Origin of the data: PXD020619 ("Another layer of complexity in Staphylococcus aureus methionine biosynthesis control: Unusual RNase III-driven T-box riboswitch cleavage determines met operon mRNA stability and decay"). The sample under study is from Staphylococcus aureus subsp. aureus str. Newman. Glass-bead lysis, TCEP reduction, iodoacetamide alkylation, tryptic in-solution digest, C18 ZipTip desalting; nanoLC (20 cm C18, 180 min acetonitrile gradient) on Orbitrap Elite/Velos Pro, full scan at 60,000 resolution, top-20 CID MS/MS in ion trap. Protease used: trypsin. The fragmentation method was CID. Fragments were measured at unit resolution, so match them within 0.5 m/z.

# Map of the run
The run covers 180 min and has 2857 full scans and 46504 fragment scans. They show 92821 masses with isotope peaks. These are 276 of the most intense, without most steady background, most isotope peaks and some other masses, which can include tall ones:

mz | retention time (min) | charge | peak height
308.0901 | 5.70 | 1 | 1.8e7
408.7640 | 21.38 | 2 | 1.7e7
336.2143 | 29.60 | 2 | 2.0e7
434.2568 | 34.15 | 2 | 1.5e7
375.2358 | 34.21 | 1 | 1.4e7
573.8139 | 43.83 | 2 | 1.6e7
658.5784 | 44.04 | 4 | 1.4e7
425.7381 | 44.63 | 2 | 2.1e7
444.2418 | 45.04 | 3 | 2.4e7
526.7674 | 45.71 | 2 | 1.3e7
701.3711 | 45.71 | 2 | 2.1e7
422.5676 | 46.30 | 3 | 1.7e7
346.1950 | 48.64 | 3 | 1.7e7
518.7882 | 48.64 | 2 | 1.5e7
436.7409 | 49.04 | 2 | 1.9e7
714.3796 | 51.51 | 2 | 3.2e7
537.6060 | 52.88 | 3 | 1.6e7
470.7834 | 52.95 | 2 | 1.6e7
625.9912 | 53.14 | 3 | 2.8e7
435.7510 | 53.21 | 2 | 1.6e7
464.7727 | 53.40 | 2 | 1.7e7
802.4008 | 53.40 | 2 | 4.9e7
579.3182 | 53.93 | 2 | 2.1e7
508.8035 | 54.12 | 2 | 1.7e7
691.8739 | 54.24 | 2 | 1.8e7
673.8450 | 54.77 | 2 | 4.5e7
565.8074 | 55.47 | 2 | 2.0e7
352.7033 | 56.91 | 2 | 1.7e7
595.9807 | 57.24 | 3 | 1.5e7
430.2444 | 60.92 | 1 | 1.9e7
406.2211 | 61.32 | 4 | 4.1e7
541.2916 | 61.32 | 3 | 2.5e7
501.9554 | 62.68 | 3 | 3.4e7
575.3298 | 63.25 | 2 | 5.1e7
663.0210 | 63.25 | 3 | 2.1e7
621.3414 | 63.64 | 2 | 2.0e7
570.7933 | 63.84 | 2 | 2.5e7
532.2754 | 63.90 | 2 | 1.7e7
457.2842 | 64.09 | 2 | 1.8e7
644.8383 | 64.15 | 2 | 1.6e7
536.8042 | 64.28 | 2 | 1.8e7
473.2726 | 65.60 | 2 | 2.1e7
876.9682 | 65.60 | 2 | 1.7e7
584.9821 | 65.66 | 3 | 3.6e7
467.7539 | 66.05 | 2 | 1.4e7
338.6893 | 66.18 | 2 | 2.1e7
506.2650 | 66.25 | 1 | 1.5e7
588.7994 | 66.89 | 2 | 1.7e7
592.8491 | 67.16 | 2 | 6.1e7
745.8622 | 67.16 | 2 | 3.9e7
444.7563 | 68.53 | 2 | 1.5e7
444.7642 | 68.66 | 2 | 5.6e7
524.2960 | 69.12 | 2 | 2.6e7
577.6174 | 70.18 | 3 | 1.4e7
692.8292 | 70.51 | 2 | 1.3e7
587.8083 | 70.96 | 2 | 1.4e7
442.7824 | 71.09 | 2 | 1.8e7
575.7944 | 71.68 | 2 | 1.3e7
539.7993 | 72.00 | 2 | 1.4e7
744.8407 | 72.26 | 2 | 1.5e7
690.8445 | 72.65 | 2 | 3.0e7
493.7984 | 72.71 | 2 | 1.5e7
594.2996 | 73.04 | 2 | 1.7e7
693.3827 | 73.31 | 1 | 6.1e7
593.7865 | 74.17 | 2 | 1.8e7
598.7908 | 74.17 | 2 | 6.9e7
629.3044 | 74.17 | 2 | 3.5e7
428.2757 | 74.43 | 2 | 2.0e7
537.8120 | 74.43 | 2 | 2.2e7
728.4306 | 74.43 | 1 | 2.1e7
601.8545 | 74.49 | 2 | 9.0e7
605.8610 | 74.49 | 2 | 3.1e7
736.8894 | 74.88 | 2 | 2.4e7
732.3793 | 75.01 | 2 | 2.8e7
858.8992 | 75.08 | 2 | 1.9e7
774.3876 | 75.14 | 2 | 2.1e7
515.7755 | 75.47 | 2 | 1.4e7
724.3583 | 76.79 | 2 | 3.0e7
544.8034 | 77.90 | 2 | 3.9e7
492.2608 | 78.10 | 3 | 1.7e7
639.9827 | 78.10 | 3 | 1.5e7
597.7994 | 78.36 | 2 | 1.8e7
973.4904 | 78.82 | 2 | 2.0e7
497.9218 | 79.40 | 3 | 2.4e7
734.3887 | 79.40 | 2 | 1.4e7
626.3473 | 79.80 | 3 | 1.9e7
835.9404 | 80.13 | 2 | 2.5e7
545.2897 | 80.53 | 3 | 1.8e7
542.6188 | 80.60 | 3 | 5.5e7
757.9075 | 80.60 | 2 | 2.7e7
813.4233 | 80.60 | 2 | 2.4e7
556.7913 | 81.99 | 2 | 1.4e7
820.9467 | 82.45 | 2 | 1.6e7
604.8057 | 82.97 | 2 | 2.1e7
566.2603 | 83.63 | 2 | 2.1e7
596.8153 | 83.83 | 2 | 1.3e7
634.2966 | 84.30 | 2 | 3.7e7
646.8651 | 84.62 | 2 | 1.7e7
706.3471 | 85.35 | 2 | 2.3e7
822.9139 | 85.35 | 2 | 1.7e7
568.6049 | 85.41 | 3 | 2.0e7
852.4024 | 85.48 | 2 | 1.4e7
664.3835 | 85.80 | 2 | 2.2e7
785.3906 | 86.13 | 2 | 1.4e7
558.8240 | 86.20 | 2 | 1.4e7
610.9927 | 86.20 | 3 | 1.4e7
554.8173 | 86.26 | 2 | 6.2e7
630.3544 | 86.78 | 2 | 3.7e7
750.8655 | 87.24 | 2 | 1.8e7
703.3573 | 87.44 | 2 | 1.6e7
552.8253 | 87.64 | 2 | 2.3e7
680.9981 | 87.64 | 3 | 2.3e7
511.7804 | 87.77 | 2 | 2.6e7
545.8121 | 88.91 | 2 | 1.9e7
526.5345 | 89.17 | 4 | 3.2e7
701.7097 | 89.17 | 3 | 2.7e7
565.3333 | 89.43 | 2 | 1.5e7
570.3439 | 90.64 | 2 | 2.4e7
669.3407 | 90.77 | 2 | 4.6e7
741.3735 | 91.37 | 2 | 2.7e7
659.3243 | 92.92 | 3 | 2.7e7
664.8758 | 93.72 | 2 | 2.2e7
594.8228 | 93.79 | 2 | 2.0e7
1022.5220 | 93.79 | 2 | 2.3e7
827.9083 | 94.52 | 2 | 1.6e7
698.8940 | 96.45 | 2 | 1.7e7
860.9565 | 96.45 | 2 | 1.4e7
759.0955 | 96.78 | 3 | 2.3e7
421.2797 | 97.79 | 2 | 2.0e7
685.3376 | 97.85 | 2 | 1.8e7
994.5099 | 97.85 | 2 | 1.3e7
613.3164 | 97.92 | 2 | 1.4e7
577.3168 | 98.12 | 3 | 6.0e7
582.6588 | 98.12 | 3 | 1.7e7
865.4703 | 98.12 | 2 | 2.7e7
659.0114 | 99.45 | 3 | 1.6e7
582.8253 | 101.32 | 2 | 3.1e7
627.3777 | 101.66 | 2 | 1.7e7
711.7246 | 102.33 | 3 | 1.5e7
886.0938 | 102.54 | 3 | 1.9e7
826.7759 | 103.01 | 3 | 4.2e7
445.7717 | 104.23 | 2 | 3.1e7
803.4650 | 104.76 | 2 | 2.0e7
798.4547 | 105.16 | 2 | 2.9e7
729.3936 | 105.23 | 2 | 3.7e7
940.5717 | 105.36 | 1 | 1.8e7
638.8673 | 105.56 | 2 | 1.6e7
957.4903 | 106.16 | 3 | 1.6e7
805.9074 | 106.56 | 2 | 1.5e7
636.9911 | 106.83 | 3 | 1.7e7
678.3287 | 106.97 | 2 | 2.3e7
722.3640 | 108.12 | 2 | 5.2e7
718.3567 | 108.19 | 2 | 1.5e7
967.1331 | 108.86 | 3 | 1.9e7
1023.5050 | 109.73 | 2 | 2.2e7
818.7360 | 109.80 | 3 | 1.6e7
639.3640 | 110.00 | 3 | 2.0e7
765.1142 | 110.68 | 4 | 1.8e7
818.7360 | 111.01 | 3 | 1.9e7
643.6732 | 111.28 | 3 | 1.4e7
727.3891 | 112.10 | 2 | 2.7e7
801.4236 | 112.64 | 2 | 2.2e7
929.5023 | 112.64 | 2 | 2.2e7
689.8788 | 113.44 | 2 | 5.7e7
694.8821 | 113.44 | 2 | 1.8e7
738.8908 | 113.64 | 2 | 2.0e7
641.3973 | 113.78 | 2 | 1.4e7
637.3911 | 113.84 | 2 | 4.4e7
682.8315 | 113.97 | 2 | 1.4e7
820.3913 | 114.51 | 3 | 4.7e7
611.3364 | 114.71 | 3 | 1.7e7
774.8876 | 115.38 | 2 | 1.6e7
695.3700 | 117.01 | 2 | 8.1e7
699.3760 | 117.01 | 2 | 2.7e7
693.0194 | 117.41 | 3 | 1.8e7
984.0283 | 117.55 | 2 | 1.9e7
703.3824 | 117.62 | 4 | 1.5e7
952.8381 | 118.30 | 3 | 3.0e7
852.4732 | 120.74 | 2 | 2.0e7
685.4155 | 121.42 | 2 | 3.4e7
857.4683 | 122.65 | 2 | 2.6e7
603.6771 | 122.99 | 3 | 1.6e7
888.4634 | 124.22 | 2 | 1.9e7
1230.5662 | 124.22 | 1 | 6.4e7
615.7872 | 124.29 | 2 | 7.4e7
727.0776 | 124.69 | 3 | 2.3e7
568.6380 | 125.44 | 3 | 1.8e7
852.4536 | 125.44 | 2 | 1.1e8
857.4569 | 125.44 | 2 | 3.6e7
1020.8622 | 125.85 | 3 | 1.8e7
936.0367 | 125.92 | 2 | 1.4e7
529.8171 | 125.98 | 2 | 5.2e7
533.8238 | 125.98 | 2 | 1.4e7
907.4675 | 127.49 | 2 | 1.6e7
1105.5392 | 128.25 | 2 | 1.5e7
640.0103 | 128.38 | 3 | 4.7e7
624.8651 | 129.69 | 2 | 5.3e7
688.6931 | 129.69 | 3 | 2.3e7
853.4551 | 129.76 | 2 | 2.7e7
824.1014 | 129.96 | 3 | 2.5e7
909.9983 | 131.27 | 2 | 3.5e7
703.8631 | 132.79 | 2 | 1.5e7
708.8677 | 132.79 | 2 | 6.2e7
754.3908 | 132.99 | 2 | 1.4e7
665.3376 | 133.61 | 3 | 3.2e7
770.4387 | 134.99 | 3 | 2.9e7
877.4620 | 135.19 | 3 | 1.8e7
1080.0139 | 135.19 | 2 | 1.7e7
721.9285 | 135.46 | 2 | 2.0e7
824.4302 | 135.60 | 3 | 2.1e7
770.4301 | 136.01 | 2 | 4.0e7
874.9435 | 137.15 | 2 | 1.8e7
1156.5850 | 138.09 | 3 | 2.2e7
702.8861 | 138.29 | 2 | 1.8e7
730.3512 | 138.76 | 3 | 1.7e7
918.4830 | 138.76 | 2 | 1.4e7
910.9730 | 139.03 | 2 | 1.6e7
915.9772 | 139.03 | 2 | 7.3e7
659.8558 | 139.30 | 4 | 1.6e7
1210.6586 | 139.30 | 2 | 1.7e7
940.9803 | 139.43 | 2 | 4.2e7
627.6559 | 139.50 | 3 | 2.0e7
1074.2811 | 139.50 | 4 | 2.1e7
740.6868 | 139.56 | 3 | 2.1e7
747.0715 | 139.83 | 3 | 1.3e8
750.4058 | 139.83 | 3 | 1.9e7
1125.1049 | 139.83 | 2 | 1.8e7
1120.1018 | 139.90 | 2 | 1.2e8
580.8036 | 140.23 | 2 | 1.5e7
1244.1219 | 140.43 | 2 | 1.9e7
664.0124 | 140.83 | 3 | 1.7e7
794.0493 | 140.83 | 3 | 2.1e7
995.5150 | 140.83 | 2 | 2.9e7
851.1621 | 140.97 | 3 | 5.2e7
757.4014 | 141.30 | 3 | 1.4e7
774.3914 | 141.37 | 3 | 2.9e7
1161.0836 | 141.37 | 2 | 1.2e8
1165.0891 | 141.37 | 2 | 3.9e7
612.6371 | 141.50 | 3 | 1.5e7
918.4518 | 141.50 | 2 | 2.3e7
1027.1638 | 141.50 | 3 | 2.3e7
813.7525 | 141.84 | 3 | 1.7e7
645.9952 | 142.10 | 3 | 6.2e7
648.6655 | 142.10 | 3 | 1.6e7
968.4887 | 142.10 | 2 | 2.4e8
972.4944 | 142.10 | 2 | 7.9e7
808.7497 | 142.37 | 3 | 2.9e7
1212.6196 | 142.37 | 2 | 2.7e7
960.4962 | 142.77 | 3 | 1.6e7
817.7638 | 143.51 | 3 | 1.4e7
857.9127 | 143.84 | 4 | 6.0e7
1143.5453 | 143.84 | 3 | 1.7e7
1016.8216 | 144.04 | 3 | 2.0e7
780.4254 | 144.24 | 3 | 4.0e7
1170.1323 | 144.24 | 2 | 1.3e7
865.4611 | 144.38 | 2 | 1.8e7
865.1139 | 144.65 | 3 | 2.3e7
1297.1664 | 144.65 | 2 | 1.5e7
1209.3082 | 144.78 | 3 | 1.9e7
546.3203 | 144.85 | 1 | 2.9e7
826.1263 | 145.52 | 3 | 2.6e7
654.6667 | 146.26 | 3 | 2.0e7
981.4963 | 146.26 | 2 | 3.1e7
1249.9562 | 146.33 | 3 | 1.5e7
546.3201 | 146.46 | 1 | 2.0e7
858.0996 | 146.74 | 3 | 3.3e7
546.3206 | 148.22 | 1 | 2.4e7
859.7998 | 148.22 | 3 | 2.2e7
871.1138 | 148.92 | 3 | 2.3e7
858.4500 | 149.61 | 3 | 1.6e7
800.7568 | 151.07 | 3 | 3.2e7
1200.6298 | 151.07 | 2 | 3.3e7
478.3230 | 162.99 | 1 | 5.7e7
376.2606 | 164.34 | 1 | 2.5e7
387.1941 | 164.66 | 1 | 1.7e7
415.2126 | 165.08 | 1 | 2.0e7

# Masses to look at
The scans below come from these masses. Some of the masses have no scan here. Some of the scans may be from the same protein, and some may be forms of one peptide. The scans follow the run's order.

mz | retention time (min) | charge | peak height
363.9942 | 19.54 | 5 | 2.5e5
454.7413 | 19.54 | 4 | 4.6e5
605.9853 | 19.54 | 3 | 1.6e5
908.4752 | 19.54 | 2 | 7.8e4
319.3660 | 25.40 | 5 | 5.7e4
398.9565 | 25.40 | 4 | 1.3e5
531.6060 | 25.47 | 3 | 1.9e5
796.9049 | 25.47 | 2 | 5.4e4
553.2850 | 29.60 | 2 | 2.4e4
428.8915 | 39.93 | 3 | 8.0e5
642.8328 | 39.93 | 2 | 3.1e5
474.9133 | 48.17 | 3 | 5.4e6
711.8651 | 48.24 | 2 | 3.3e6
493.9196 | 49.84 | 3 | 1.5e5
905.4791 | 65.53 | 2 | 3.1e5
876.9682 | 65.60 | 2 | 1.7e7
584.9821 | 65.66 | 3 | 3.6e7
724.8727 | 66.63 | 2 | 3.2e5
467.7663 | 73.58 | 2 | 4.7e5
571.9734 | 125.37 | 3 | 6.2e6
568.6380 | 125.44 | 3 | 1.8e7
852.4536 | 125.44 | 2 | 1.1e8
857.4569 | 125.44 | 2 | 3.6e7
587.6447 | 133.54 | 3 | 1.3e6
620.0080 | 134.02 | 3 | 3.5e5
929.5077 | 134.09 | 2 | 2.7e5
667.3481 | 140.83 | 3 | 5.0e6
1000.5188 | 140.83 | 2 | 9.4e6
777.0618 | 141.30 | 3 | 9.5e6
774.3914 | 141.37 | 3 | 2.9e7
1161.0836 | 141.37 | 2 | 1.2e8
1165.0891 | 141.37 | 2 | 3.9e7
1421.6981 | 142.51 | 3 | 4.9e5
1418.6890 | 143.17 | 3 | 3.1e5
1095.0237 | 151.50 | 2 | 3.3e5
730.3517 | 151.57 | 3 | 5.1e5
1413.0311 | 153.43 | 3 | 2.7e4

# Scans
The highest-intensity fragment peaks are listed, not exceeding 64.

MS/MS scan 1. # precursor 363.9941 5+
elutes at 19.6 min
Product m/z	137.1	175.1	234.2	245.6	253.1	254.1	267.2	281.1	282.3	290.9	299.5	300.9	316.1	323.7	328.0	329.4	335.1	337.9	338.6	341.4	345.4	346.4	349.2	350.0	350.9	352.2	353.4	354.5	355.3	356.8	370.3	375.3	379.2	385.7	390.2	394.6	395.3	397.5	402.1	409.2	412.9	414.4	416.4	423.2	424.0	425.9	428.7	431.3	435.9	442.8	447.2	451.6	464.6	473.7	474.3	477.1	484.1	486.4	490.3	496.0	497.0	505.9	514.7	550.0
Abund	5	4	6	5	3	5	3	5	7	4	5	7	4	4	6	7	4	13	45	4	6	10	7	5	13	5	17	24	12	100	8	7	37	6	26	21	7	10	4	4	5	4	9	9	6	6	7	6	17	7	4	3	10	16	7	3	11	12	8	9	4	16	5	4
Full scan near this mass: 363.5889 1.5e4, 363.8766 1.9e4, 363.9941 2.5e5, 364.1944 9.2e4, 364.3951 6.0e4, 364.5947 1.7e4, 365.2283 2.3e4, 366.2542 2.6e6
Sequence: SK(+8.01)EHANIGTIGHVDHGK(+8.01)
How sure: near certain
Source protein: Elongation factor Tu (tuf, A6QEK0)
Labelled peaks:
  350.9 y(6)^2+
  379.2 y(7)^2+
  435.9 y(8)^2+
  486.4 y(9)^2+
  353.4 b(3)
  338.6 b(6)^2+
  490.3 b(4) or b(14)^3+

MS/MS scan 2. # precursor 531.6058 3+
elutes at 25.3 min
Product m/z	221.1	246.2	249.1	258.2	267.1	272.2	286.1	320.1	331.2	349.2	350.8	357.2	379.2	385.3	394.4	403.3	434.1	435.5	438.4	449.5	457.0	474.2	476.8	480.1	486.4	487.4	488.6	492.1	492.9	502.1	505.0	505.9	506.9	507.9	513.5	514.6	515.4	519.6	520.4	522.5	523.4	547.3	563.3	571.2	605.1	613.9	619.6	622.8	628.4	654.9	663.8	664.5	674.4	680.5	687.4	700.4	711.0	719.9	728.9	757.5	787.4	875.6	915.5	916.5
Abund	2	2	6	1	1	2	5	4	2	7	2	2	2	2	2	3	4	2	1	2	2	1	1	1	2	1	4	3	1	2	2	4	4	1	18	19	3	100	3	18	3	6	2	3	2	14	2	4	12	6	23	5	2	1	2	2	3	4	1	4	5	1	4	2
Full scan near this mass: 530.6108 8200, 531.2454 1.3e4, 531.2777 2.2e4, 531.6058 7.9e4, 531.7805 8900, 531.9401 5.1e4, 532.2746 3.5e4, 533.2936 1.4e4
Sequence: EHANIGTIGHVDHGK(+8.01)
How sure: near certain
Source protein: Elongation factor Tu (tuf, A6QEK0)
Labelled peaks:
  349.2 y(3)
  563.3 y(5)
  757.5 y(7)
  379.2 y(7)^2+
  486.4 y(9)^2+
  514.6 y(10)^2+
  628.4 y(12)^2+
  663.8 y(13)^2+
  622.8 b(12)^2+
  719.9 b(14)^2+
  249.1 b(2)-H2O
  320.1 b(3)-H2O
  547.3 b(5)-H2O
  613.9 b(12)-H2O^2+

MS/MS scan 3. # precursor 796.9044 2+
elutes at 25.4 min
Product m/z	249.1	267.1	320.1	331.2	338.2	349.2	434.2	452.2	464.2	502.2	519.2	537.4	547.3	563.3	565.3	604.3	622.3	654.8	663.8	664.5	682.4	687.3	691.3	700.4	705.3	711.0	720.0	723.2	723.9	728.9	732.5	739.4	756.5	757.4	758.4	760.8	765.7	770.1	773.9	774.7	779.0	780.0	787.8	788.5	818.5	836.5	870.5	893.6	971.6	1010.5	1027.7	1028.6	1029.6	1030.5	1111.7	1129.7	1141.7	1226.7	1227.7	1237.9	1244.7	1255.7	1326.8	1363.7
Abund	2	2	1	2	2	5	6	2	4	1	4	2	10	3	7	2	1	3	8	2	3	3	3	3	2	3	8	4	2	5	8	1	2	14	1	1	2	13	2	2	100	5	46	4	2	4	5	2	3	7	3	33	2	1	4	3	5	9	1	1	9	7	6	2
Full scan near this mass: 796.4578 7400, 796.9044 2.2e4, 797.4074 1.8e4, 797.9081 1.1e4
Same neutral mass as scan 2, at another charge and at about the same time. The peaks in common include scan 2's y(3), y(5) and y(7).
Sequence: EHANIGTIGHVDHGK(+8.01)
How sure: near certain
Source protein: Elongation factor Tu (tuf, A6QEK0)
Labelled peaks:
  349.2 y(3)
  464.2 y(4)
  563.3 y(5)
  700.4 y(6)
  757.4 y(7)
  870.5 y(8)
  971.6 y(9)
  1028.6 y(10)
  1141.7 y(11)
  1255.7 y(12)
  1326.8 y(13)
  732.5 y(14)^2+
  267.1 b(2)
  338.2 b(3)
  452.2 b(4)
  565.3 b(5)
  622.3 b(6)
  836.5 b(8)
  1129.7 b(11)
  1244.7 b(12)
  682.4 y(6)-H2O
  739.4 y(7)-H2O
  1010.5 y(10)-H2O
  249.1 b(2)-H2O
  320.1 b(3)-H2O
  434.2 b(4)-H2O
  547.3 b(5)-H2O
  604.3 b(6)-H2O
  818.5 b(8)-H2O
  1111.7 b(11)-H2O
  1226.7 b(12)-H2O
  1363.7 b(13)-H2O
  787.8 precursor-H2O^2+
  758.4 y(7) isotope
  1029.6 y(10) isotope

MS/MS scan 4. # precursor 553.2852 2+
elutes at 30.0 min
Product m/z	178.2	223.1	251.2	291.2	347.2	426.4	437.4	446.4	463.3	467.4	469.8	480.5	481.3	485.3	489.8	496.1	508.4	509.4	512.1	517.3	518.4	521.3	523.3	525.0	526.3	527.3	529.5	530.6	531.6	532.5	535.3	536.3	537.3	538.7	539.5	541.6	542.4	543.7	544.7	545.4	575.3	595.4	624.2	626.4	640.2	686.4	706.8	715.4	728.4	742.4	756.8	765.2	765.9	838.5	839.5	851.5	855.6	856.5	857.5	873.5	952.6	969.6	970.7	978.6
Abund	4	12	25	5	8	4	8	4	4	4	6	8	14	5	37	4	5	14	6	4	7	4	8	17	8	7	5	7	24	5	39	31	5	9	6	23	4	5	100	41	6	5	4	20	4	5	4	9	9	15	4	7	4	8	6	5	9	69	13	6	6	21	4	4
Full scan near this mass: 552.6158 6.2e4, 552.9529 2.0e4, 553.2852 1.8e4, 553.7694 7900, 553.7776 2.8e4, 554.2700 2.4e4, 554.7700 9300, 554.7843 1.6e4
Sequence: no confident match

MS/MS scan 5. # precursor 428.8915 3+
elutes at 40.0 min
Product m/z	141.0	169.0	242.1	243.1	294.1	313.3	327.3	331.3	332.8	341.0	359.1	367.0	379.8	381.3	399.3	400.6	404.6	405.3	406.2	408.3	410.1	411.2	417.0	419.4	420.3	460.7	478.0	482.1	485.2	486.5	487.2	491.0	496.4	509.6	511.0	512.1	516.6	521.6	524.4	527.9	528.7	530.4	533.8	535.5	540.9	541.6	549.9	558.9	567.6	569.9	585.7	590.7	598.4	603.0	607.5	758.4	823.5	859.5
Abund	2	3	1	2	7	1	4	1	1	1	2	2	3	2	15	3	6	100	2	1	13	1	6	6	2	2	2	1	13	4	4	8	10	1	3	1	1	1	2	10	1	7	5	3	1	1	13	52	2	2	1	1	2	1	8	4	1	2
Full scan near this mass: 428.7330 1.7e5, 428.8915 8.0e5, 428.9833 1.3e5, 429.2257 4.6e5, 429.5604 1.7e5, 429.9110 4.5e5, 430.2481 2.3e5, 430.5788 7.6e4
Sequence: APGSITPHTEFK
How sure: near certain
Source protein: Elongation factor Tu (tuf, A6QEK0)
Labelled peaks:
  294.1 y(2)
  758.4 y(6)
  379.8 y(6)^2+
  530.4 y(9)^2+
  558.9 y(10)^2+
  607.5 y(11)^2+
  405.3 y(11)^3+
  169.0 b(2)
  496.4 b(10)^2+
  549.9 y(10)-H2O^2+
  399.3 y(11)-H2O^3+

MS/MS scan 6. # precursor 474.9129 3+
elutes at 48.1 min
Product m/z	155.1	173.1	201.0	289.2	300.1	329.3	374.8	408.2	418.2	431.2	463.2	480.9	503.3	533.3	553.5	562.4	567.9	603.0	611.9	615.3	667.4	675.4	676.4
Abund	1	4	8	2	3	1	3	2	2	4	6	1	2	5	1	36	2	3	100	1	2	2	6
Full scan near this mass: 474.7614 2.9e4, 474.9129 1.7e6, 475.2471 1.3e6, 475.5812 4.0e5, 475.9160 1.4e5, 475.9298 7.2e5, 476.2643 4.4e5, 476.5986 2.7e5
Sequence: AEVYVLSKDEGGR
How sure: near certain
Source protein: Elongation factor Tu (tuf, A6QEK0)
Labelled peaks:
  533.3 y(5)
  374.8 y(7)^2+
  431.2 y(8)^2+
  562.4 y(10)^2+
  611.9 y(11)^2+
  676.4 y(12)^2+
  201.0 b(2)
  300.1 b(3)
  463.2 b(4)
  675.4 b(6)
  603.0 y(11)-H2O^2+
  667.4 y(12)-H2O^2+
  173.1 a(2)

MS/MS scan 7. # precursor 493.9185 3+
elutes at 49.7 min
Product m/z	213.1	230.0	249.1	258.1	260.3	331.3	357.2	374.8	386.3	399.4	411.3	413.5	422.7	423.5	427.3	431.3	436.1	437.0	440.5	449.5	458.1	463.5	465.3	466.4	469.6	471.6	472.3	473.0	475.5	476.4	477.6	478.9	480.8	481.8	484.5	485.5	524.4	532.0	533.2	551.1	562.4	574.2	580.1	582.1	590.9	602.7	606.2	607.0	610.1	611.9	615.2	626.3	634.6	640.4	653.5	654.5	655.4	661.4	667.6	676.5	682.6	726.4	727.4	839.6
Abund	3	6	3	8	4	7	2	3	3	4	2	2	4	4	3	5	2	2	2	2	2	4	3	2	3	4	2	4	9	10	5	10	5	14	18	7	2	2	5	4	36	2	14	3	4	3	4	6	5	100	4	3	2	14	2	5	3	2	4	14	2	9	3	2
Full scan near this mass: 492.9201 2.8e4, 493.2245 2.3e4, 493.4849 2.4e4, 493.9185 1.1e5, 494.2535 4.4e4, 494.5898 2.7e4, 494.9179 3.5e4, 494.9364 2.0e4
Relative to scan 6, the neutral mass is about 57.02 Da heavier. Recurring here: scan 6's y(5), y(10)^2+, y(11)^2+ and y(12)^2+. Shifted by that mass: that scan's b(2) to 258.1, b(3) to 357.2.
Sequence: (+57.02)-AEVYVLSKDEGGR
How sure: likely
Source protein: Elongation factor Tu (tuf, A6QEK0), if the peptide is right
Labelled peaks:
  533.2 y(5)
  661.4 y(6)
  562.4 y(10)^2+
  611.9 y(11)^2+
  676.5 y(12)^2+
  258.1 b(2)
  357.2 b(3)

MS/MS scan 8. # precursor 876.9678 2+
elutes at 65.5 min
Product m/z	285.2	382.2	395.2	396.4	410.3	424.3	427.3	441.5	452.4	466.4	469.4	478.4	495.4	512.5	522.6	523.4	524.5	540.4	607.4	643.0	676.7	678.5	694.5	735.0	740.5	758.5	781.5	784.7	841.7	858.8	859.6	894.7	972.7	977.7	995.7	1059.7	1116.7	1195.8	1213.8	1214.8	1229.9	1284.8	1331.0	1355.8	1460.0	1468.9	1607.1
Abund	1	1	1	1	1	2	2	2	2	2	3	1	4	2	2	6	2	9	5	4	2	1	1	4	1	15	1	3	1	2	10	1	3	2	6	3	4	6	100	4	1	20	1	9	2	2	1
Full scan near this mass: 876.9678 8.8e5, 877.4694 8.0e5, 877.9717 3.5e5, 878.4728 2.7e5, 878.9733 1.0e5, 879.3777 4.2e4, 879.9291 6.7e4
Sequence: GQVLAAPGSITPHTEFK
How sure: near certain
Source protein: Elongation factor Tu (tuf, A6QEK0)
Labelled peaks:
  758.5 y(6)
  859.6 y(7)
  972.7 y(8)
  1059.7 y(9)
  1116.7 y(10)
  1213.8 y(11)
  607.4 y(11)^2+
  1284.8 y(12)
  643.0 y(12)^2+
  1355.8 y(13)
  1468.9 y(14)
  735.0 y(14)^2+
  784.7 y(15)^2+
  469.4 b(5)
  540.4 b(6)
  694.5 b(8)
  781.5 b(9)
  995.7 b(11)
  1460.0 b(15)
  1195.8 y(11)-H2O
  452.4 b(5)-NH3
  523.4 b(6)-NH3
  977.7 b(11)-H2O
  441.5 a(5)
  1214.8 y(11) isotope

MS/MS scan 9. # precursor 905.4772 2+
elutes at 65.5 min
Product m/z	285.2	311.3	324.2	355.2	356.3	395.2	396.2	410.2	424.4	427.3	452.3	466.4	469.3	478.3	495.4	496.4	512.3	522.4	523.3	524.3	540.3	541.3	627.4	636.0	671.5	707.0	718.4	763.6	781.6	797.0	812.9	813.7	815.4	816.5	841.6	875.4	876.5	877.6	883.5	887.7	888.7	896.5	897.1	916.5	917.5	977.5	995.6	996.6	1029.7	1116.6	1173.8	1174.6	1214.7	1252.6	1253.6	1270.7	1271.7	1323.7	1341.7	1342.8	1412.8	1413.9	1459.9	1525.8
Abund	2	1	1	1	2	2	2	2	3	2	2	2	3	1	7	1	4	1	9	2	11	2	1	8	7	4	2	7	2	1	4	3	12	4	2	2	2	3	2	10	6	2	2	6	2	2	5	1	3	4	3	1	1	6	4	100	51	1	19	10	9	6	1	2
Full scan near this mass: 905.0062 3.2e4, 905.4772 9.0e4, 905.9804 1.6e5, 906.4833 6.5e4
Compared with scan 8, the neutral mass is about 57.02 Da heavier. Shared peaks include scan 8's b(5), b(6) and b(11). Moved by the same mass: scan 8's y(6) to 815.4, y(7) to 916.5, y(8) to 1029.7, y(9) to 1116.6, y(10) to 1173.8.
Sequence: GQVLAAPGSITPH(+57.02)TEFK
How sure: likely
Source protein: Elongation factor Tu (tuf, A6QEK0), if the peptide is right
Labelled peaks:
  524.3 y(4)
  718.4 y(5)
  815.4 y(6)
  916.5 y(7)
  1029.7 y(8)
  1116.6 y(9)
  1173.8 y(10)
  1270.7 y(11)
  636.0 y(11)^2+
  1341.7 y(12)
  671.5 y(12)^2+
  1412.8 y(13)
  707.0 y(13)^2+
  812.9 y(15)^2+
  469.3 b(5)
  540.3 b(6)
  995.6 b(11)
  1252.6 y(11)-H2O
  452.3 b(5)-NH3
  523.3 b(6)-NH3
  876.5 b(10)-H2O
  877.6 b(10)-NH3
  977.5 b(11)-H2O
  512.3 a(6)
  541.3 b(6) isotope
  816.5 y(6) isotope
  917.5 y(7) isotope
  996.6 b(11) isotope
  1174.6 y(10) isotope
  1271.7 y(11) isotope
  1342.8 y(12) isotope
  1413.9 y(13) isotope

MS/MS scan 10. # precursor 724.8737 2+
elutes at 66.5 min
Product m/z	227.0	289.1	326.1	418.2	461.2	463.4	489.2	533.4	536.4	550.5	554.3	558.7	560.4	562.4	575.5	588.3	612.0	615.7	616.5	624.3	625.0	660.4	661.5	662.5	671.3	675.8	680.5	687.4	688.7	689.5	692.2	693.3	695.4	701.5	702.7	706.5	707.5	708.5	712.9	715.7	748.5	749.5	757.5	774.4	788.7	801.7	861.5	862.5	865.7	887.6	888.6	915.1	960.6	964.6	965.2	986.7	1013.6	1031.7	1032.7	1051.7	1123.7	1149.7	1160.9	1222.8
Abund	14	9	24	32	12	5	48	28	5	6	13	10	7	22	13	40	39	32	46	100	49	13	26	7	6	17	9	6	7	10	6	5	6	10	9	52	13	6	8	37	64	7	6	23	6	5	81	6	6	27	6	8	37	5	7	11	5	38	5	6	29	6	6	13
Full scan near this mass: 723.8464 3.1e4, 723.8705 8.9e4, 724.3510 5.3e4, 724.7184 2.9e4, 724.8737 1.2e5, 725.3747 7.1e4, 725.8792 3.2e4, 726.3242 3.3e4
Compared with scan 6, this peptide measures about 26.02 Da heavier. The peaks in common include that scan's y(5), y(10)^2+ and y(11)^2+. Moved by the same mass: scan 6's b(2) to 227.0, b(3) to 326.1, b(4) to 489.2, b(6) to 701.5.
Sequence: (+26.02)-AEVYVLSKDEGGR
How sure: likely
Source protein: Elongation factor Tu (tuf, A6QEK0), if the peptide is right
Labelled peaks:
  289.1 y(3)
  418.2 y(4)
  533.4 y(5)
  661.5 y(6)
  748.5 y(7)
  861.5 y(8)
  960.6 y(9)
  1123.7 y(10)
  562.4 y(10)^2+
  1222.8 y(11)
  612.0 y(11)^2+
  227.0 b(2)
  326.1 b(3)
  489.2 b(4)
  588.3 b(5)
  701.5 b(6)
  788.7 b(7)
  1031.7 b(9)
  1160.9 b(10)
  1013.6 b(9)-H2O
  461.2 a(4)
  560.4 a(5)
  715.7 precursor-H2O^2+
  662.5 y(6) isotope
  749.5 y(7) isotope
  862.5 y(8) isotope
  1032.7 b(9) isotope

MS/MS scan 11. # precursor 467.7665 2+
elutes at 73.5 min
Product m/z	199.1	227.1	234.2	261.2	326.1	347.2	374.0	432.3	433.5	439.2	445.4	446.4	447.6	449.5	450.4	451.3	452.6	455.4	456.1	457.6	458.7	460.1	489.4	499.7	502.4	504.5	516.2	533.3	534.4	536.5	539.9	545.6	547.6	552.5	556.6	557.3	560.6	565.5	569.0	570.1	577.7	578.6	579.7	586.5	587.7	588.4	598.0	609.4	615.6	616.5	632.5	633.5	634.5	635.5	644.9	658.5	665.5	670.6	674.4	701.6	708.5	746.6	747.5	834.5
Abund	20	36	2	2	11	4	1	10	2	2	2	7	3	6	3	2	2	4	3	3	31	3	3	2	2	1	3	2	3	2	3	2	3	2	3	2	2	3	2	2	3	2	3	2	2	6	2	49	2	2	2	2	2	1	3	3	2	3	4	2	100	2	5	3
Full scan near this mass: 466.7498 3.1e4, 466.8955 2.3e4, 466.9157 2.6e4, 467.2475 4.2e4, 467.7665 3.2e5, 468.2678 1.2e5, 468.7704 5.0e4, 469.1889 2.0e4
Sequence: (+26.02)-AEVYVLSK
How sure: toss-up
Source protein: Elongation factor Tu (tuf, A6QEK0), if the peptide is right
Labelled peaks:
  234.2 y(2)
  347.2 y(3)
  446.4 y(4)
  609.4 y(5)
  708.5 y(6)
  227.1 b(2)
  326.1 b(3)
  489.4 b(4)
  588.4 b(5)
  199.1 a(2)
  458.7 precursor-H2O^2+
  447.6 y(4) isotope

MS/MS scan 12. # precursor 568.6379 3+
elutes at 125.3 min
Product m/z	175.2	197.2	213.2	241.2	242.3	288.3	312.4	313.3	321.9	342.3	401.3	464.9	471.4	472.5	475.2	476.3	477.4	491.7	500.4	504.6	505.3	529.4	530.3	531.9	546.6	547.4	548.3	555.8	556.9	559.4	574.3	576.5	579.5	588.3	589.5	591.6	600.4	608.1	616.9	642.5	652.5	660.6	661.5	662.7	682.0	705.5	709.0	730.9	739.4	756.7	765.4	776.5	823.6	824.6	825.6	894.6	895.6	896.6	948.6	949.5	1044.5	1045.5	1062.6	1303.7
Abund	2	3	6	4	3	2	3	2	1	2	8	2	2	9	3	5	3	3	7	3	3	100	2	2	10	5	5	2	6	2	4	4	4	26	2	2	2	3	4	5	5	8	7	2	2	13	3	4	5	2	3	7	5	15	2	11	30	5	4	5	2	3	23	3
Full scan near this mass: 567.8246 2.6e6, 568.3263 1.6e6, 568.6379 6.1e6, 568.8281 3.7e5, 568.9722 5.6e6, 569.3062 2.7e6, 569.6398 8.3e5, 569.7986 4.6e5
Sequence: LLDYAEAGDNIGALLR
How sure: near certain
Source protein: Elongation factor Tu (tuf, A6QEK0)
Labelled peaks:
  175.2 y(1)
  288.3 y(2)
  401.3 y(3)
  472.5 y(4)
  529.4 y(5)
  642.5 y(6)
  464.9 y(9)^2+
  500.4 y(10)^2+
  739.4 y(14)^2+
  342.3 b(3)
  505.3 b(4)
  576.5 b(5)
  705.5 b(6)
  776.5 b(7)
  948.6 b(9)
  1062.6 b(10)
  531.9 b(10)^2+
  588.3 b(11)^2+
  616.9 b(12)^2+
  1303.7 b(13)
  652.5 b(13)^2+
  709.0 b(14)^2+
  765.4 b(15)^2+
  1045.5 b(10)-NH3
  579.5 b(11)-H2O^2+
  530.3 y(5) isotope

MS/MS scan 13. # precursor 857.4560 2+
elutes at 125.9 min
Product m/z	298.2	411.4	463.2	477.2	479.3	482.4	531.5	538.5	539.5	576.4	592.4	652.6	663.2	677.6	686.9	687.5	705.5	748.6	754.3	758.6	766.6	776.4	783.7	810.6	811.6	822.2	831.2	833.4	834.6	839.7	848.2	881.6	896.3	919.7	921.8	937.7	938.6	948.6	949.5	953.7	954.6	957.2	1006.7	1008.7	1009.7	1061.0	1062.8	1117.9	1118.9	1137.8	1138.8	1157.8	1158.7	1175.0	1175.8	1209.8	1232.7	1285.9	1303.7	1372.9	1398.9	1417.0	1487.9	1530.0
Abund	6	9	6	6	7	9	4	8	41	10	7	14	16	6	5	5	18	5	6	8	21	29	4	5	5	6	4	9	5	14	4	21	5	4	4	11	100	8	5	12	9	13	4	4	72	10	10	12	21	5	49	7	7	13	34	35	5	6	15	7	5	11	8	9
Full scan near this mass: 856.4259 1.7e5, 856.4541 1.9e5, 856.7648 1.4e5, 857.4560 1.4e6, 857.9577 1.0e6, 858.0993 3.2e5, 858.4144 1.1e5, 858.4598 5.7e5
Relative to scan 12, the neutral mass is about 10.01 Da heavier. The peaks in common include scan 12's b(5), b(6), b(7), b(9), b(10) and b(13). Moved by the same mass: scan 12's y(2) to 298.2, y(3) to 411.4, y(4) to 482.4, y(5) to 539.5, y(6) to 652.6.
Sequence: LLDYAEAGDNIGALLR(+10.01)
How sure: near certain
Source protein: Elongation factor Tu (tuf, A6QEK0)
Labelled peaks:
  298.2 y(2)
  411.4 y(3)
  482.4 y(4)
  539.5 y(5)
  652.6 y(6)
  766.6 y(7)
  881.6 y(8)
  938.6 y(9)
  1009.7 y(10)
  1138.8 y(11)
  1209.8 y(12)
  1372.9 y(13)
  1487.9 y(14)
  576.4 b(5)
  705.5 b(6)
  776.4 b(7)
  833.4 b(8)
  948.6 b(9)
  1062.8 b(10)
  1175.8 b(11)
  1232.7 b(12)
  1303.7 b(13)
  1417.0 b(14)
  1530.0 b(15)
  687.5 b(6)-H2O
  758.6 b(7)-H2O
  1157.8 b(11)-H2O
  1158.7 b(11)-NH3
  1398.9 b(14)-H2O
  834.6 b(8) isotope
  949.5 b(9) isotope

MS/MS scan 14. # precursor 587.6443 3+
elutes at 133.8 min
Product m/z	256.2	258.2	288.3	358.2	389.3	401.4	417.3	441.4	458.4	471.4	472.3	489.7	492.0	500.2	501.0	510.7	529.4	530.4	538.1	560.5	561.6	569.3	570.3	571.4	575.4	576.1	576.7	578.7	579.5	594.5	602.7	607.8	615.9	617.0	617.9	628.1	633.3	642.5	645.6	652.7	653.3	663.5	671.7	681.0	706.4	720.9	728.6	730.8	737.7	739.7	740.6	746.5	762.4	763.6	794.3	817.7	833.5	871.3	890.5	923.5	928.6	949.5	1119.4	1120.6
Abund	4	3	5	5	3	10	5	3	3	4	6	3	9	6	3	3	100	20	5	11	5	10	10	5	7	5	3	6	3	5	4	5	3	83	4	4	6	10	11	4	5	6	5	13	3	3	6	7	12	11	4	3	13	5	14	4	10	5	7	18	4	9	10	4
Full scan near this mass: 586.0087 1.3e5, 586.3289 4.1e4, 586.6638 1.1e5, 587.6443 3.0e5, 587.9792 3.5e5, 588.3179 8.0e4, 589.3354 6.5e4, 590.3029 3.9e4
Compared with scan 12, the neutral mass is about 57.02 Da heavier. Shared peaks include scan 12's y(2), y(3), y(4), y(5), y(6) and y(14)^2+. Shifted by that mass, divided by the ion's charge: that scan's b(5) to 633.3, b(6) to 762.4, b(7) to 833.5, b(10) to 1119.4, b(10)^2+ to 560.5.
Sequence: (+57.02)-LLDYAEAGDNIGALLR
How sure: likely
Source protein: Elongation factor Tu (tuf, A6QEK0), if the peptide is right
Labelled peaks:
  288.3 y(2)
  401.4 y(3)
  472.3 y(4)
  529.4 y(5)
  642.5 y(6)
  928.6 y(9)
  739.7 y(14)^2+
  633.3 b(5)
  762.4 b(6)
  833.5 b(7)
  890.5 b(8)
  1119.4 b(10)
  560.5 b(10)^2+
  617.0 b(11)^2+
  645.6 b(12)^2+
  681.0 b(13)^2+
  737.7 b(14)^2+
  794.3 b(15)^2+
  530.4 y(5) isotope

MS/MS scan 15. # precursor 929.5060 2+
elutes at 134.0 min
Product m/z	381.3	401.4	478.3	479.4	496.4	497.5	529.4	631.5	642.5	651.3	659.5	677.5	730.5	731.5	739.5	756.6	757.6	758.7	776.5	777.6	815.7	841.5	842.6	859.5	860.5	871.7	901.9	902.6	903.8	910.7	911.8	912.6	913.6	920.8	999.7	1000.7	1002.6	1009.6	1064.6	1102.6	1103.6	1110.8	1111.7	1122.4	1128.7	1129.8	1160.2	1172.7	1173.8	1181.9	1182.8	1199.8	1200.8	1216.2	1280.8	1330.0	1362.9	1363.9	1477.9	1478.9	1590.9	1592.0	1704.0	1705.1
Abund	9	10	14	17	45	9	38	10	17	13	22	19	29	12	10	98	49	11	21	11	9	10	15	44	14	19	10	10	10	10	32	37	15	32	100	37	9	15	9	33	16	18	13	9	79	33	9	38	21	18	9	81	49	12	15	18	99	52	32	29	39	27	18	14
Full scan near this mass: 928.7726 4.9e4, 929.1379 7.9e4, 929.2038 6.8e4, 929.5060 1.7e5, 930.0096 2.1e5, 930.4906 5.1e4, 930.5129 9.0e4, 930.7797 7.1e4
Compared with scan 12, this peptide measures about 154.11 Da heavier. Recurring here: scan 12's y(3) and y(5). Shifted by that mass: scan 12's b(3) to 496.4 (b(4) here), b(4) to 659.5 (b(5) here), b(5) to 730.5 (b(6) here), b(6) to 859.5 (b(7) here), b(9) to 1102.6 (b(10) here).
Sequence: (+26.02)-KLLDYAEAGDNIGALLR
How sure: very likely
Source protein: Elongation factor Tu (tuf, A6QEK0)
Labelled peaks:
  401.4 y(3)
  529.4 y(5)
  756.6 y(7)
  871.7 y(8)
  999.7 y(10)
  1128.7 y(11)
  1199.8 y(12)
  1362.9 y(13)
  1477.9 y(14)
  1590.9 y(15)
  1704.0 y(16)
  381.3 b(3)
  496.4 b(4)
  659.5 b(5)
  730.5 b(6)
  859.5 b(7)
  1102.6 b(10)
  910.7 y(9)-H2O
  1110.8 y(11)-H2O
  478.3 b(4)-H2O
  479.4 b(4)-NH3
  841.5 b(7)-H2O
  842.6 b(7)-NH3
  912.6 b(8)-H2O
  631.5 a(5)
  902.6 a(8)
  642.5 y(6) or b(5)-NH3
  739.5 y(14)^2+ or y(7)-NH3
  920.8 precursor-H2O^2+
  497.5 b(4) isotope
  731.5 b(6) isotope
  757.6 y(7) isotope
  860.5 b(7) isotope
  1000.7 y(10) isotope
  1103.6 b(10) isotope
  1111.7 y(11)-H2O isotope
  1129.8 y(11) isotope
  1200.8 y(12) isotope
  1363.9 y(13) isotope
  1478.9 y(14) isotope
  1592.0 y(15) isotope
  1705.1 y(16) isotope

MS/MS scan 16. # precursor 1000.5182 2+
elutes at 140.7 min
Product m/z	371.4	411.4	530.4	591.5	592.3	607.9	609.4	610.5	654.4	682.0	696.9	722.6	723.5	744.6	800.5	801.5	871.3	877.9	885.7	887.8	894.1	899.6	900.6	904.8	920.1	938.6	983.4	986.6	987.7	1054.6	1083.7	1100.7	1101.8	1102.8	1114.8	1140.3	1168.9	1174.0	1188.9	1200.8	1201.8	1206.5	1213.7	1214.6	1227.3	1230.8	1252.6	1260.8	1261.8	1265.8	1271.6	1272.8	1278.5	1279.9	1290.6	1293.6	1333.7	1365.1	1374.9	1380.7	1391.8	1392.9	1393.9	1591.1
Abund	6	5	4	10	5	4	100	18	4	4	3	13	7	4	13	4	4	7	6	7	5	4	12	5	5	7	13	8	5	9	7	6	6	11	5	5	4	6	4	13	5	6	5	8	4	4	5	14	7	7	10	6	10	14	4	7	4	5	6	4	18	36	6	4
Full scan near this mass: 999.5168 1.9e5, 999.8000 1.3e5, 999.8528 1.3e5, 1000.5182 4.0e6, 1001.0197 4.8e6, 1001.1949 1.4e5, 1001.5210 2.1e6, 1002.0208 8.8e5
Sequence: ILELMEAVDTYIPTPER(+10.01)
How sure: near certain
Source protein: Elongation factor Tu (tuf, A6QEK0)
Labelled peaks:
  411.4 y(3)
  609.4 y(5)
  722.6 y(6)
  885.7 y(7)
  986.6 y(8)
  1200.8 y(10)
  1271.6 y(11)
  800.5 b(7)
  899.6 b(8)
  1391.8 b(12)
  591.5 y(5)-H2O
  1083.7 y(9)-H2O
  1260.8 b(11)-H2O
  610.5 y(5) isotope
  723.5 y(6) isotope
  801.5 b(7) isotope
  987.7 y(8) isotope
  1201.8 y(10) isotope
  1261.8 b(11)-H2O isotope

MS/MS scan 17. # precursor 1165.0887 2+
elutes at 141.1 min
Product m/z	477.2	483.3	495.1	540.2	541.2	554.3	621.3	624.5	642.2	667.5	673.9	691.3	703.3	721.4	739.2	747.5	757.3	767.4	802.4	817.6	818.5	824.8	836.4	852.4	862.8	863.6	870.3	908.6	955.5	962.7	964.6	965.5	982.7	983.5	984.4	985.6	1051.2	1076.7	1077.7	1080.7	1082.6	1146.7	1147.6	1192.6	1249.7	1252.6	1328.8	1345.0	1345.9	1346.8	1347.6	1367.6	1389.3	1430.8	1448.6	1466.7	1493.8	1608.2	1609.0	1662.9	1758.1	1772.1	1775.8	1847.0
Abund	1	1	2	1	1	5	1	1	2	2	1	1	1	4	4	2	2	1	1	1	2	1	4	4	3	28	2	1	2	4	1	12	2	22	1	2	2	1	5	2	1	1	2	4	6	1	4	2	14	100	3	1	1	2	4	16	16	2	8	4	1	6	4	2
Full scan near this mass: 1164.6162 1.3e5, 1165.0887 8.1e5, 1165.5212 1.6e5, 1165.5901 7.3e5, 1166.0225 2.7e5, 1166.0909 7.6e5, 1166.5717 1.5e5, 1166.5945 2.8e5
Sequence: DLLSEYDFPGDDVPVIAGSALK(+8.01)
How sure: near certain
Source protein: Elongation factor Tu (tuf, A6QEK0)
Labelled peaks:
  483.3 y(5)
  554.3 y(6)
  667.5 y(7)
  863.6 y(9)
  962.7 y(10)
  1077.7 y(11)
  1192.6 y(12)
  1249.7 y(13)
  1346.8 y(14)
  1493.8 y(15)
  1772.1 y(17)
  721.4 b(6)
  836.4 b(7)
  983.5 b(8)
  1252.6 b(11)
  1367.6 b(12)
  1466.7 b(13)
  1662.9 b(15)
  1775.8 b(16)
  1847.0 b(17)
  1328.8 y(14)-H2O
  985.6 y(19)-H2O^2+
  818.5 b(7)-H2O
  965.5 b(8)-H2O
  1448.6 b(13)-H2O
  984.4 b(8) isotope

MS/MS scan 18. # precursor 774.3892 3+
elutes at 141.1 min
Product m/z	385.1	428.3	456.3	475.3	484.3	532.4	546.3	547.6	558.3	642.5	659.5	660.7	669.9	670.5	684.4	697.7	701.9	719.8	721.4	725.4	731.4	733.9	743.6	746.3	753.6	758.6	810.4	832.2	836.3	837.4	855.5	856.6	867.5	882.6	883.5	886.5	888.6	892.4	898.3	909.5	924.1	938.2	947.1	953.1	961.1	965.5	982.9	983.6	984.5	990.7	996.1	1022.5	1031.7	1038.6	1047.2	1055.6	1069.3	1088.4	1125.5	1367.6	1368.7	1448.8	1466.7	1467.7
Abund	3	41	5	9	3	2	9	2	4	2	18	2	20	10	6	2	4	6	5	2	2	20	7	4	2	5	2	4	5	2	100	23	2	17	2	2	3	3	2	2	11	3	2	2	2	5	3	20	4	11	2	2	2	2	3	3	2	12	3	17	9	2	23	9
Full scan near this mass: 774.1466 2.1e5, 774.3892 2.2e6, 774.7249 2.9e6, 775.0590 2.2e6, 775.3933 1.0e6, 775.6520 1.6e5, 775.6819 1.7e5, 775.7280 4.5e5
Compared with scan 17, this peptide measures about 8.02 Da lighter. Recurring here: that scan's b(6), b(7), b(8), b(12) and b(13). Shifted by that mass: that scan's y(5) to 475.3, y(6) to 546.3, y(7) to 659.5, y(9) to 855.5.
Sequence: DLLSEYDFPGDDVPVIAGSALK
How sure: near certain
Source protein: Elongation factor Tu (tuf, A6QEK0)
Labelled peaks:
  475.3 y(5)
  546.3 y(6)
  659.5 y(7)
  758.6 y(8)
  855.5 y(9)
  428.3 y(9)^2+
  669.9 y(14)^2+
  743.6 y(15)^2+
  882.6 y(17)^2+
  947.1 y(18)^2+
  990.7 y(19)^2+
  1047.2 y(20)^2+
  558.3 b(5)
  721.4 b(6)
  836.3 b(7)
  983.6 b(8)
  1367.6 b(12)
  684.4 b(12)^2+
  1466.7 b(13)
  733.9 b(13)^2+
  888.6 b(16)^2+
  924.1 b(17)^2+
  996.1 b(19)^2+
  1088.4 b(21)^2+
  965.5 b(8)-H2O
  837.4 b(7) isotope
  856.6 y(9) isotope
  984.5 b(8) isotope
  1368.7 b(12) isotope
  1467.7 b(13) isotope

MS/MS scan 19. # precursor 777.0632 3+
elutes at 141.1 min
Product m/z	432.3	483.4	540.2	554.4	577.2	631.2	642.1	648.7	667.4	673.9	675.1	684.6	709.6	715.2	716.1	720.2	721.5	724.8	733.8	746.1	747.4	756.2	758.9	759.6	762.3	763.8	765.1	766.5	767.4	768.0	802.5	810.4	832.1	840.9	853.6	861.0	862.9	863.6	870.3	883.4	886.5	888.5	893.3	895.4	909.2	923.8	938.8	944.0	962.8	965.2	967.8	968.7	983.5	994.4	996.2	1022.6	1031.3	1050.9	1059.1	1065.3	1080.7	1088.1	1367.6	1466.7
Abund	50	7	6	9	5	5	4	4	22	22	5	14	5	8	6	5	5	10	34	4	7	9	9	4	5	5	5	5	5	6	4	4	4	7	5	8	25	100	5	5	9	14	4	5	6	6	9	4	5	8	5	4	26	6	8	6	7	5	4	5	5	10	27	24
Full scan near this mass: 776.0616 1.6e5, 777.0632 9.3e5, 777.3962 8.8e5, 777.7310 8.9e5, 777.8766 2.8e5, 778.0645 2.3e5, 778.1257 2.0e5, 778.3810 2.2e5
Same neutral mass as scan 17, in a different charge state and at about the same time. Recurring here: scan 17's b(8), b(12), b(13), y(5), y(6), y(7), y(9) and y(10).
Sequence: DLLSEYDFPGDDVPVIAGSALK(+8.01)
How sure: near certain
Source protein: Elongation factor Tu (tuf, A6QEK0)
Labelled peaks:
  483.4 y(5)
  554.4 y(6)
  667.4 y(7)
  766.5 y(8)
  863.6 y(9)
  432.3 y(9)^2+
  962.8 y(10)
  673.9 y(14)^2+
  747.4 y(15)^2+
  886.5 y(17)^2+
  721.5 b(6)
  983.5 b(8)
  1367.6 b(12)
  684.6 b(12)^2+
  1466.7 b(13)
  733.8 b(13)^2+
  832.1 b(15)^2+
  888.5 b(16)^2+
  1088.1 b(21)^2+
  724.8 b(13)-H2O^2+
  1022.6 b(20)-H2O^2+

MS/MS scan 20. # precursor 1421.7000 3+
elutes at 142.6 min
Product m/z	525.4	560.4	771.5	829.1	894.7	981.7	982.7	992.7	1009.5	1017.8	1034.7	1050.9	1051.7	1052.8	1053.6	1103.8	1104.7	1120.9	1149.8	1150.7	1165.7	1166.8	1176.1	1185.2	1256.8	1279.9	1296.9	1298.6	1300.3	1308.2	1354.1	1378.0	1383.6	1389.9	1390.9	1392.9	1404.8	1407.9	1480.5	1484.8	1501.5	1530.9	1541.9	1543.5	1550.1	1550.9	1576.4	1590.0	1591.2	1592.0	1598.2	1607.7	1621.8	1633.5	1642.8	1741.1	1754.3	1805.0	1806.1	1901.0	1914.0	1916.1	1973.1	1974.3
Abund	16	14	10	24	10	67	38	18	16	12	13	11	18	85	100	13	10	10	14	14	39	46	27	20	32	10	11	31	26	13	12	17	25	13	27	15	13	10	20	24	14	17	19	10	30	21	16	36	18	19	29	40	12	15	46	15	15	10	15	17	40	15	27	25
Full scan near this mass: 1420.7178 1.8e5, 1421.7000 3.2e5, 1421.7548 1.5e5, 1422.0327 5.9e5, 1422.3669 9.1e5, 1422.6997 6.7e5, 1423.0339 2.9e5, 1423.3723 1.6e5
Sequence: TTDVTGVVHLPEGTEMVM(+15.99)PGDNVEMTVELIAPIAIEDGTR(+10.01)
How sure: toss-up
Lower-ranked matches: TTDVTGVVHLPEGTEM(+15.99)VMPGDNVEMTVELIAPIAIEDGTR(+10.01) [long shot]; TTDVTGVVHLPEGTEMVMPGDNVEM(+15.99)TVELIAPIAIEDGTR(+10.01) [long shot]
Source protein: Elongation factor Tu (tuf, A6QEK0)
Labelled peaks for the first candidate:
  771.5 y(7)
  981.7 y(9)
  1052.8 y(10)
  1165.7 y(11)
  1407.9 y(13)
  1607.7 y(15)
  1176.1 y(22)^2+
  1298.6 y(24)^2+
  1120.9 b(11)
  1914.0 b(18)
  1550.1 b(29)^2+
  1590.0 y(15)-H2O
  1166.8 y(22)-H2O^2+
  1034.7 b(20)^2+ or y(10)-H2O
  1389.9 y(13)-H2O or b(14)-H2O
  982.7 y(9) isotope
  1591.2 y(15)-H2O isotope

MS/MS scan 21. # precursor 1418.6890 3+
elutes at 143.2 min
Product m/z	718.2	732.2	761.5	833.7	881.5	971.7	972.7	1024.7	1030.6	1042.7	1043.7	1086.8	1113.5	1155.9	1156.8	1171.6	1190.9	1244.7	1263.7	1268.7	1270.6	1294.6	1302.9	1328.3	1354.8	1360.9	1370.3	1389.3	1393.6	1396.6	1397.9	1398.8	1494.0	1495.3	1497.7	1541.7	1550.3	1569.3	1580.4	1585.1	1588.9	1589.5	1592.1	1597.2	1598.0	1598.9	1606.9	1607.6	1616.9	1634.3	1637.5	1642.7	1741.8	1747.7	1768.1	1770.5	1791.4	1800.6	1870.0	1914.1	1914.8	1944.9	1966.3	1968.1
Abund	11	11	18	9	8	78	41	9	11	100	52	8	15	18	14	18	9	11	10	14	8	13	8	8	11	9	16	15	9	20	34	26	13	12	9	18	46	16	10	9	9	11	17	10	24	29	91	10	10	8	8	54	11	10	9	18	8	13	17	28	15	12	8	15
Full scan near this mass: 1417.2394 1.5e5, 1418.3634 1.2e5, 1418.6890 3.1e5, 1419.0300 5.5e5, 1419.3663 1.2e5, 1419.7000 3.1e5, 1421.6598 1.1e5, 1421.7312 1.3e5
Sequence: TTDVTGVVHLPEGTEMVM(+15.99)PGDN(+0.98)VEMTVELIAPIAIEDGTR
How sure: long shot
Lower-ranked matches: TTDVTGVVHLPEGTEM(+15.99)VMPGDN(+0.98)VEMTVELIAPIAIEDGTR [long shot]; TTDVTGVVHLPEGTEMVMPGDN(+0.98)VEM(+15.99)TVELIAPIAIEDGTR [long shot]
Source protein: Elongation factor Tu (tuf, A6QEK0), if the peptide is right
Labelled peaks for the first candidate:
  761.5 y(7)
  971.7 y(9)
  1042.7 y(10)
  1155.9 y(11)
  1397.9 y(13)
  1598.0 y(15)
  1244.7 y(23)^2+
  1741.8 y(32)^2+
  1914.1 b(18)
  1263.7 b(24)^2+
  1494.0 b(28)^2+
  1550.3 b(29)^2+
  1606.9 b(30)^2+
  1642.7 b(31)^2+
  1747.7 b(33)^2+
  1024.7 y(10)-H2O
  972.7 y(9) isotope
  1043.7 y(10) isotope
  1156.8 y(11) isotope
  1398.8 y(13) isotope

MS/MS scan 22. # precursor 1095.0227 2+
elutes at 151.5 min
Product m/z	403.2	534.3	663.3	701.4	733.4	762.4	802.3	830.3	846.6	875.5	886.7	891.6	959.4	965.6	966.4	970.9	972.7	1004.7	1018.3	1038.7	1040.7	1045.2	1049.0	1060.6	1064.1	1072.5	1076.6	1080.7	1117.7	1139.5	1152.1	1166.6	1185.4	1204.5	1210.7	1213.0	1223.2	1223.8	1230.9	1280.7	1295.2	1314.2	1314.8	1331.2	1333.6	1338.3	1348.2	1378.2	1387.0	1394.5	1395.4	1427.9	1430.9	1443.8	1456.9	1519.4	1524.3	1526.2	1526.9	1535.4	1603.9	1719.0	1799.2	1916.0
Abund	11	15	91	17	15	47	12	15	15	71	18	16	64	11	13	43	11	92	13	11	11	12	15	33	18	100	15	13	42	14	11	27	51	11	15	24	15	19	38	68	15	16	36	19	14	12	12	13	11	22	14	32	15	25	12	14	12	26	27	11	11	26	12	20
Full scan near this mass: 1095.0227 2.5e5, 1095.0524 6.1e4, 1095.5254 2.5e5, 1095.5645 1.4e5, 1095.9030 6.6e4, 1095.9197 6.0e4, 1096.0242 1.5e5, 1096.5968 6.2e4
Sequence: (+26.02)-VDMVDDEELLELVEMEVR
How sure: very likely
Source protein: Elongation factor Tu (tuf, A6QEK0)
Labelled peaks:
  403.2 y(3)
  534.3 y(4)
  663.3 y(5)
  762.4 y(6)
  875.5 y(7)
  1004.7 y(8)
  1117.7 y(9)
  1230.9 y(10)
  1603.9 y(13)
  1719.0 y(14)
  701.4 b(6)
  830.3 b(7)
  959.4 b(8)
  1072.5 b(9)
  1185.4 b(10)
  1314.8 b(11)
  1427.9 b(12)
  1526.9 b(13)
  1916.0 b(16)
  802.3 a(7) or y(13)^2+

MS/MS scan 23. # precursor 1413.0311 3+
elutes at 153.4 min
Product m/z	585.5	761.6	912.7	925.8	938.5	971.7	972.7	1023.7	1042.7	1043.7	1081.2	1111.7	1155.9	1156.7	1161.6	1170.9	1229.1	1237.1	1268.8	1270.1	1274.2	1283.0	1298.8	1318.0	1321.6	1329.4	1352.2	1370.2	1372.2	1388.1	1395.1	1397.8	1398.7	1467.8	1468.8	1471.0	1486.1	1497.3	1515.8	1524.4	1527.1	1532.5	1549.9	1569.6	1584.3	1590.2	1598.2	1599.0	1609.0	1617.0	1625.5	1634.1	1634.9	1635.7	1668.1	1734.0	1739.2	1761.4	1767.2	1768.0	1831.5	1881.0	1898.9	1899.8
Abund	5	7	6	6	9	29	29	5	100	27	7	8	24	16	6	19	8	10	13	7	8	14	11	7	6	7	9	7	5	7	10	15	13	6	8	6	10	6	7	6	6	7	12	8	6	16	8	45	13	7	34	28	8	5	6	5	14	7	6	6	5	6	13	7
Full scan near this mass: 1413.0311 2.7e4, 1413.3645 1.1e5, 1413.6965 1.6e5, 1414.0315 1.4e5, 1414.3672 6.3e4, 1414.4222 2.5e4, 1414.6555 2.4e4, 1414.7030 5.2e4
Sequence: TTDVTGVVHLPEGTEMVMPGDNVEMTVELIAPIAIEDGTR
How sure: very likely
Source protein: Elongation factor Tu (tuf, A6QEK0)
Labelled peaks:
  761.6 y(7)
  971.7 y(9)
  1042.7 y(10)
  1268.8 y(12)
  1397.8 y(13)
  1170.9 y(22)^2+
  1023.7 b(10)
  1668.1 b(16)
  1634.1 b(31)^2+
  1739.2 b(33)^2+
  1486.1 y(28)-H2O^2+
  1155.9 y(11) or y(32)^3+
  1598.2 y(15) or b(30)^2+
  1043.7 y(10) isotope
  1398.7 y(13) isotope

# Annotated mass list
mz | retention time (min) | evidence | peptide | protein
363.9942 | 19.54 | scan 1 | SK(+8.01)EHANIGTIGHVDHGK(+8.01) | tuf
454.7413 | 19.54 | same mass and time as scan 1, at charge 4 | SK(+8.01)EHANIGTIGHVDHGK(+8.01) | tuf
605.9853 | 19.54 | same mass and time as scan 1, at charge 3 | SK(+8.01)EHANIGTIGHVDHGK(+8.01) | tuf
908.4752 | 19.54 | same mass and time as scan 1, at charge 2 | SK(+8.01)EHANIGTIGHVDHGK(+8.01) | tuf
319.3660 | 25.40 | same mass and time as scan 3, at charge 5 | EHANIGTIGHVDHGK(+8.01) | tuf
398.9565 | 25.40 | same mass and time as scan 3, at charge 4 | EHANIGTIGHVDHGK(+8.01) | tuf
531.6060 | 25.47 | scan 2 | EHANIGTIGHVDHGK(+8.01) | tuf
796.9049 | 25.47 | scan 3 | EHANIGTIGHVDHGK(+8.01) | tuf
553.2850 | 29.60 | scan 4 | unknown | -
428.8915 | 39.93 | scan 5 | APGSITPHTEFK | tuf
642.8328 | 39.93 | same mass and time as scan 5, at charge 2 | APGSITPHTEFK | tuf
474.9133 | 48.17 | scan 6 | AEVYVLSKDEGGR | tuf
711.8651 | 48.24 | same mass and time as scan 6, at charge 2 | AEVYVLSKDEGGR | tuf
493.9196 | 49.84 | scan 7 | (+57.02)-AEVYVLSKDEGGR (uncertain) | tuf, if the peptide is right
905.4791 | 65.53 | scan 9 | GQVLAAPGSITPH(+57.02)TEFK (uncertain) | tuf, if the peptide is right
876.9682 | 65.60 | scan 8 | GQVLAAPGSITPHTEFK | tuf
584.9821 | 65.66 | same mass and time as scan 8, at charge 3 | GQVLAAPGSITPHTEFK | tuf
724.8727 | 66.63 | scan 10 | (+26.02)-AEVYVLSKDEGGR (uncertain) | tuf, if the peptide is right
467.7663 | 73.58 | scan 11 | (+26.02)-AEVYVLSK (uncertain) | tuf, if the peptide is right
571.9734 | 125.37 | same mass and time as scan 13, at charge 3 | LLDYAEAGDNIGALLR(+10.01) | tuf
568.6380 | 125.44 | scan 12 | LLDYAEAGDNIGALLR | tuf
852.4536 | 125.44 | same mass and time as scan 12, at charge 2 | LLDYAEAGDNIGALLR | tuf
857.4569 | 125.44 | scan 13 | LLDYAEAGDNIGALLR(+10.01) | tuf
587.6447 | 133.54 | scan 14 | (+57.02)-LLDYAEAGDNIGALLR (uncertain) | tuf, if the peptide is right
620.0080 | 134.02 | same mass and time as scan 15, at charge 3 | (+26.02)-KLLDYAEAGDNIGALLR | tuf
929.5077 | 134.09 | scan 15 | (+26.02)-KLLDYAEAGDNIGALLR | tuf
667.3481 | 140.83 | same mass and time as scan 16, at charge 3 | ILELMEAVDTYIPTPER(+10.01) | tuf
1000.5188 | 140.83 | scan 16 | ILELMEAVDTYIPTPER(+10.01) | tuf
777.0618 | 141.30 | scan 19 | DLLSEYDFPGDDVPVIAGSALK(+8.01) | tuf
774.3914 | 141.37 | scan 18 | DLLSEYDFPGDDVPVIAGSALK | tuf
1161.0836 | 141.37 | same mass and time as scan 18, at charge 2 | DLLSEYDFPGDDVPVIAGSALK | tuf
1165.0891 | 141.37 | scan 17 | DLLSEYDFPGDDVPVIAGSALK(+8.01) | tuf
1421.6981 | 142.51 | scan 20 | TTDVTGVVHLPEGTEMVM(+15.99)PGDNVEMTVELIAPIAIEDGTR(+10.01) (site uncertain) | tuf
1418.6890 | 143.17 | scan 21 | TTDVTGVVHLPEGTEMVM(+15.99)PGDN(+0.98)VEMTVELIAPIAIEDGTR (only a guess) | tuf, if the peptide is right
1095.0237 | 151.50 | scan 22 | (+26.02)-VDMVDDEELLELVEMEVR | tuf
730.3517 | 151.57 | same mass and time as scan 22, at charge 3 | (+26.02)-VDMVDDEELLELVEMEVR | tuf
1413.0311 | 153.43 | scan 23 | TTDVTGVVHLPEGTEMVMPGDNVEMTVELIAPIAIEDGTR | tuf

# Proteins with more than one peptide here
- Scans 1, 2, 3, 5, 6, 8, 12, 13, 15, 16, 17, 18, 19, 20, 22 and 23: 11 peptides of Elongation factor Tu (tuf, A6QEK0). These scans cover residues 9-25, 138-177, 189-205, 264-280, 290-319 and 335-374 of its 394 residues. Scans 7, 9, 10, 11, 14 and 21 may belong here too.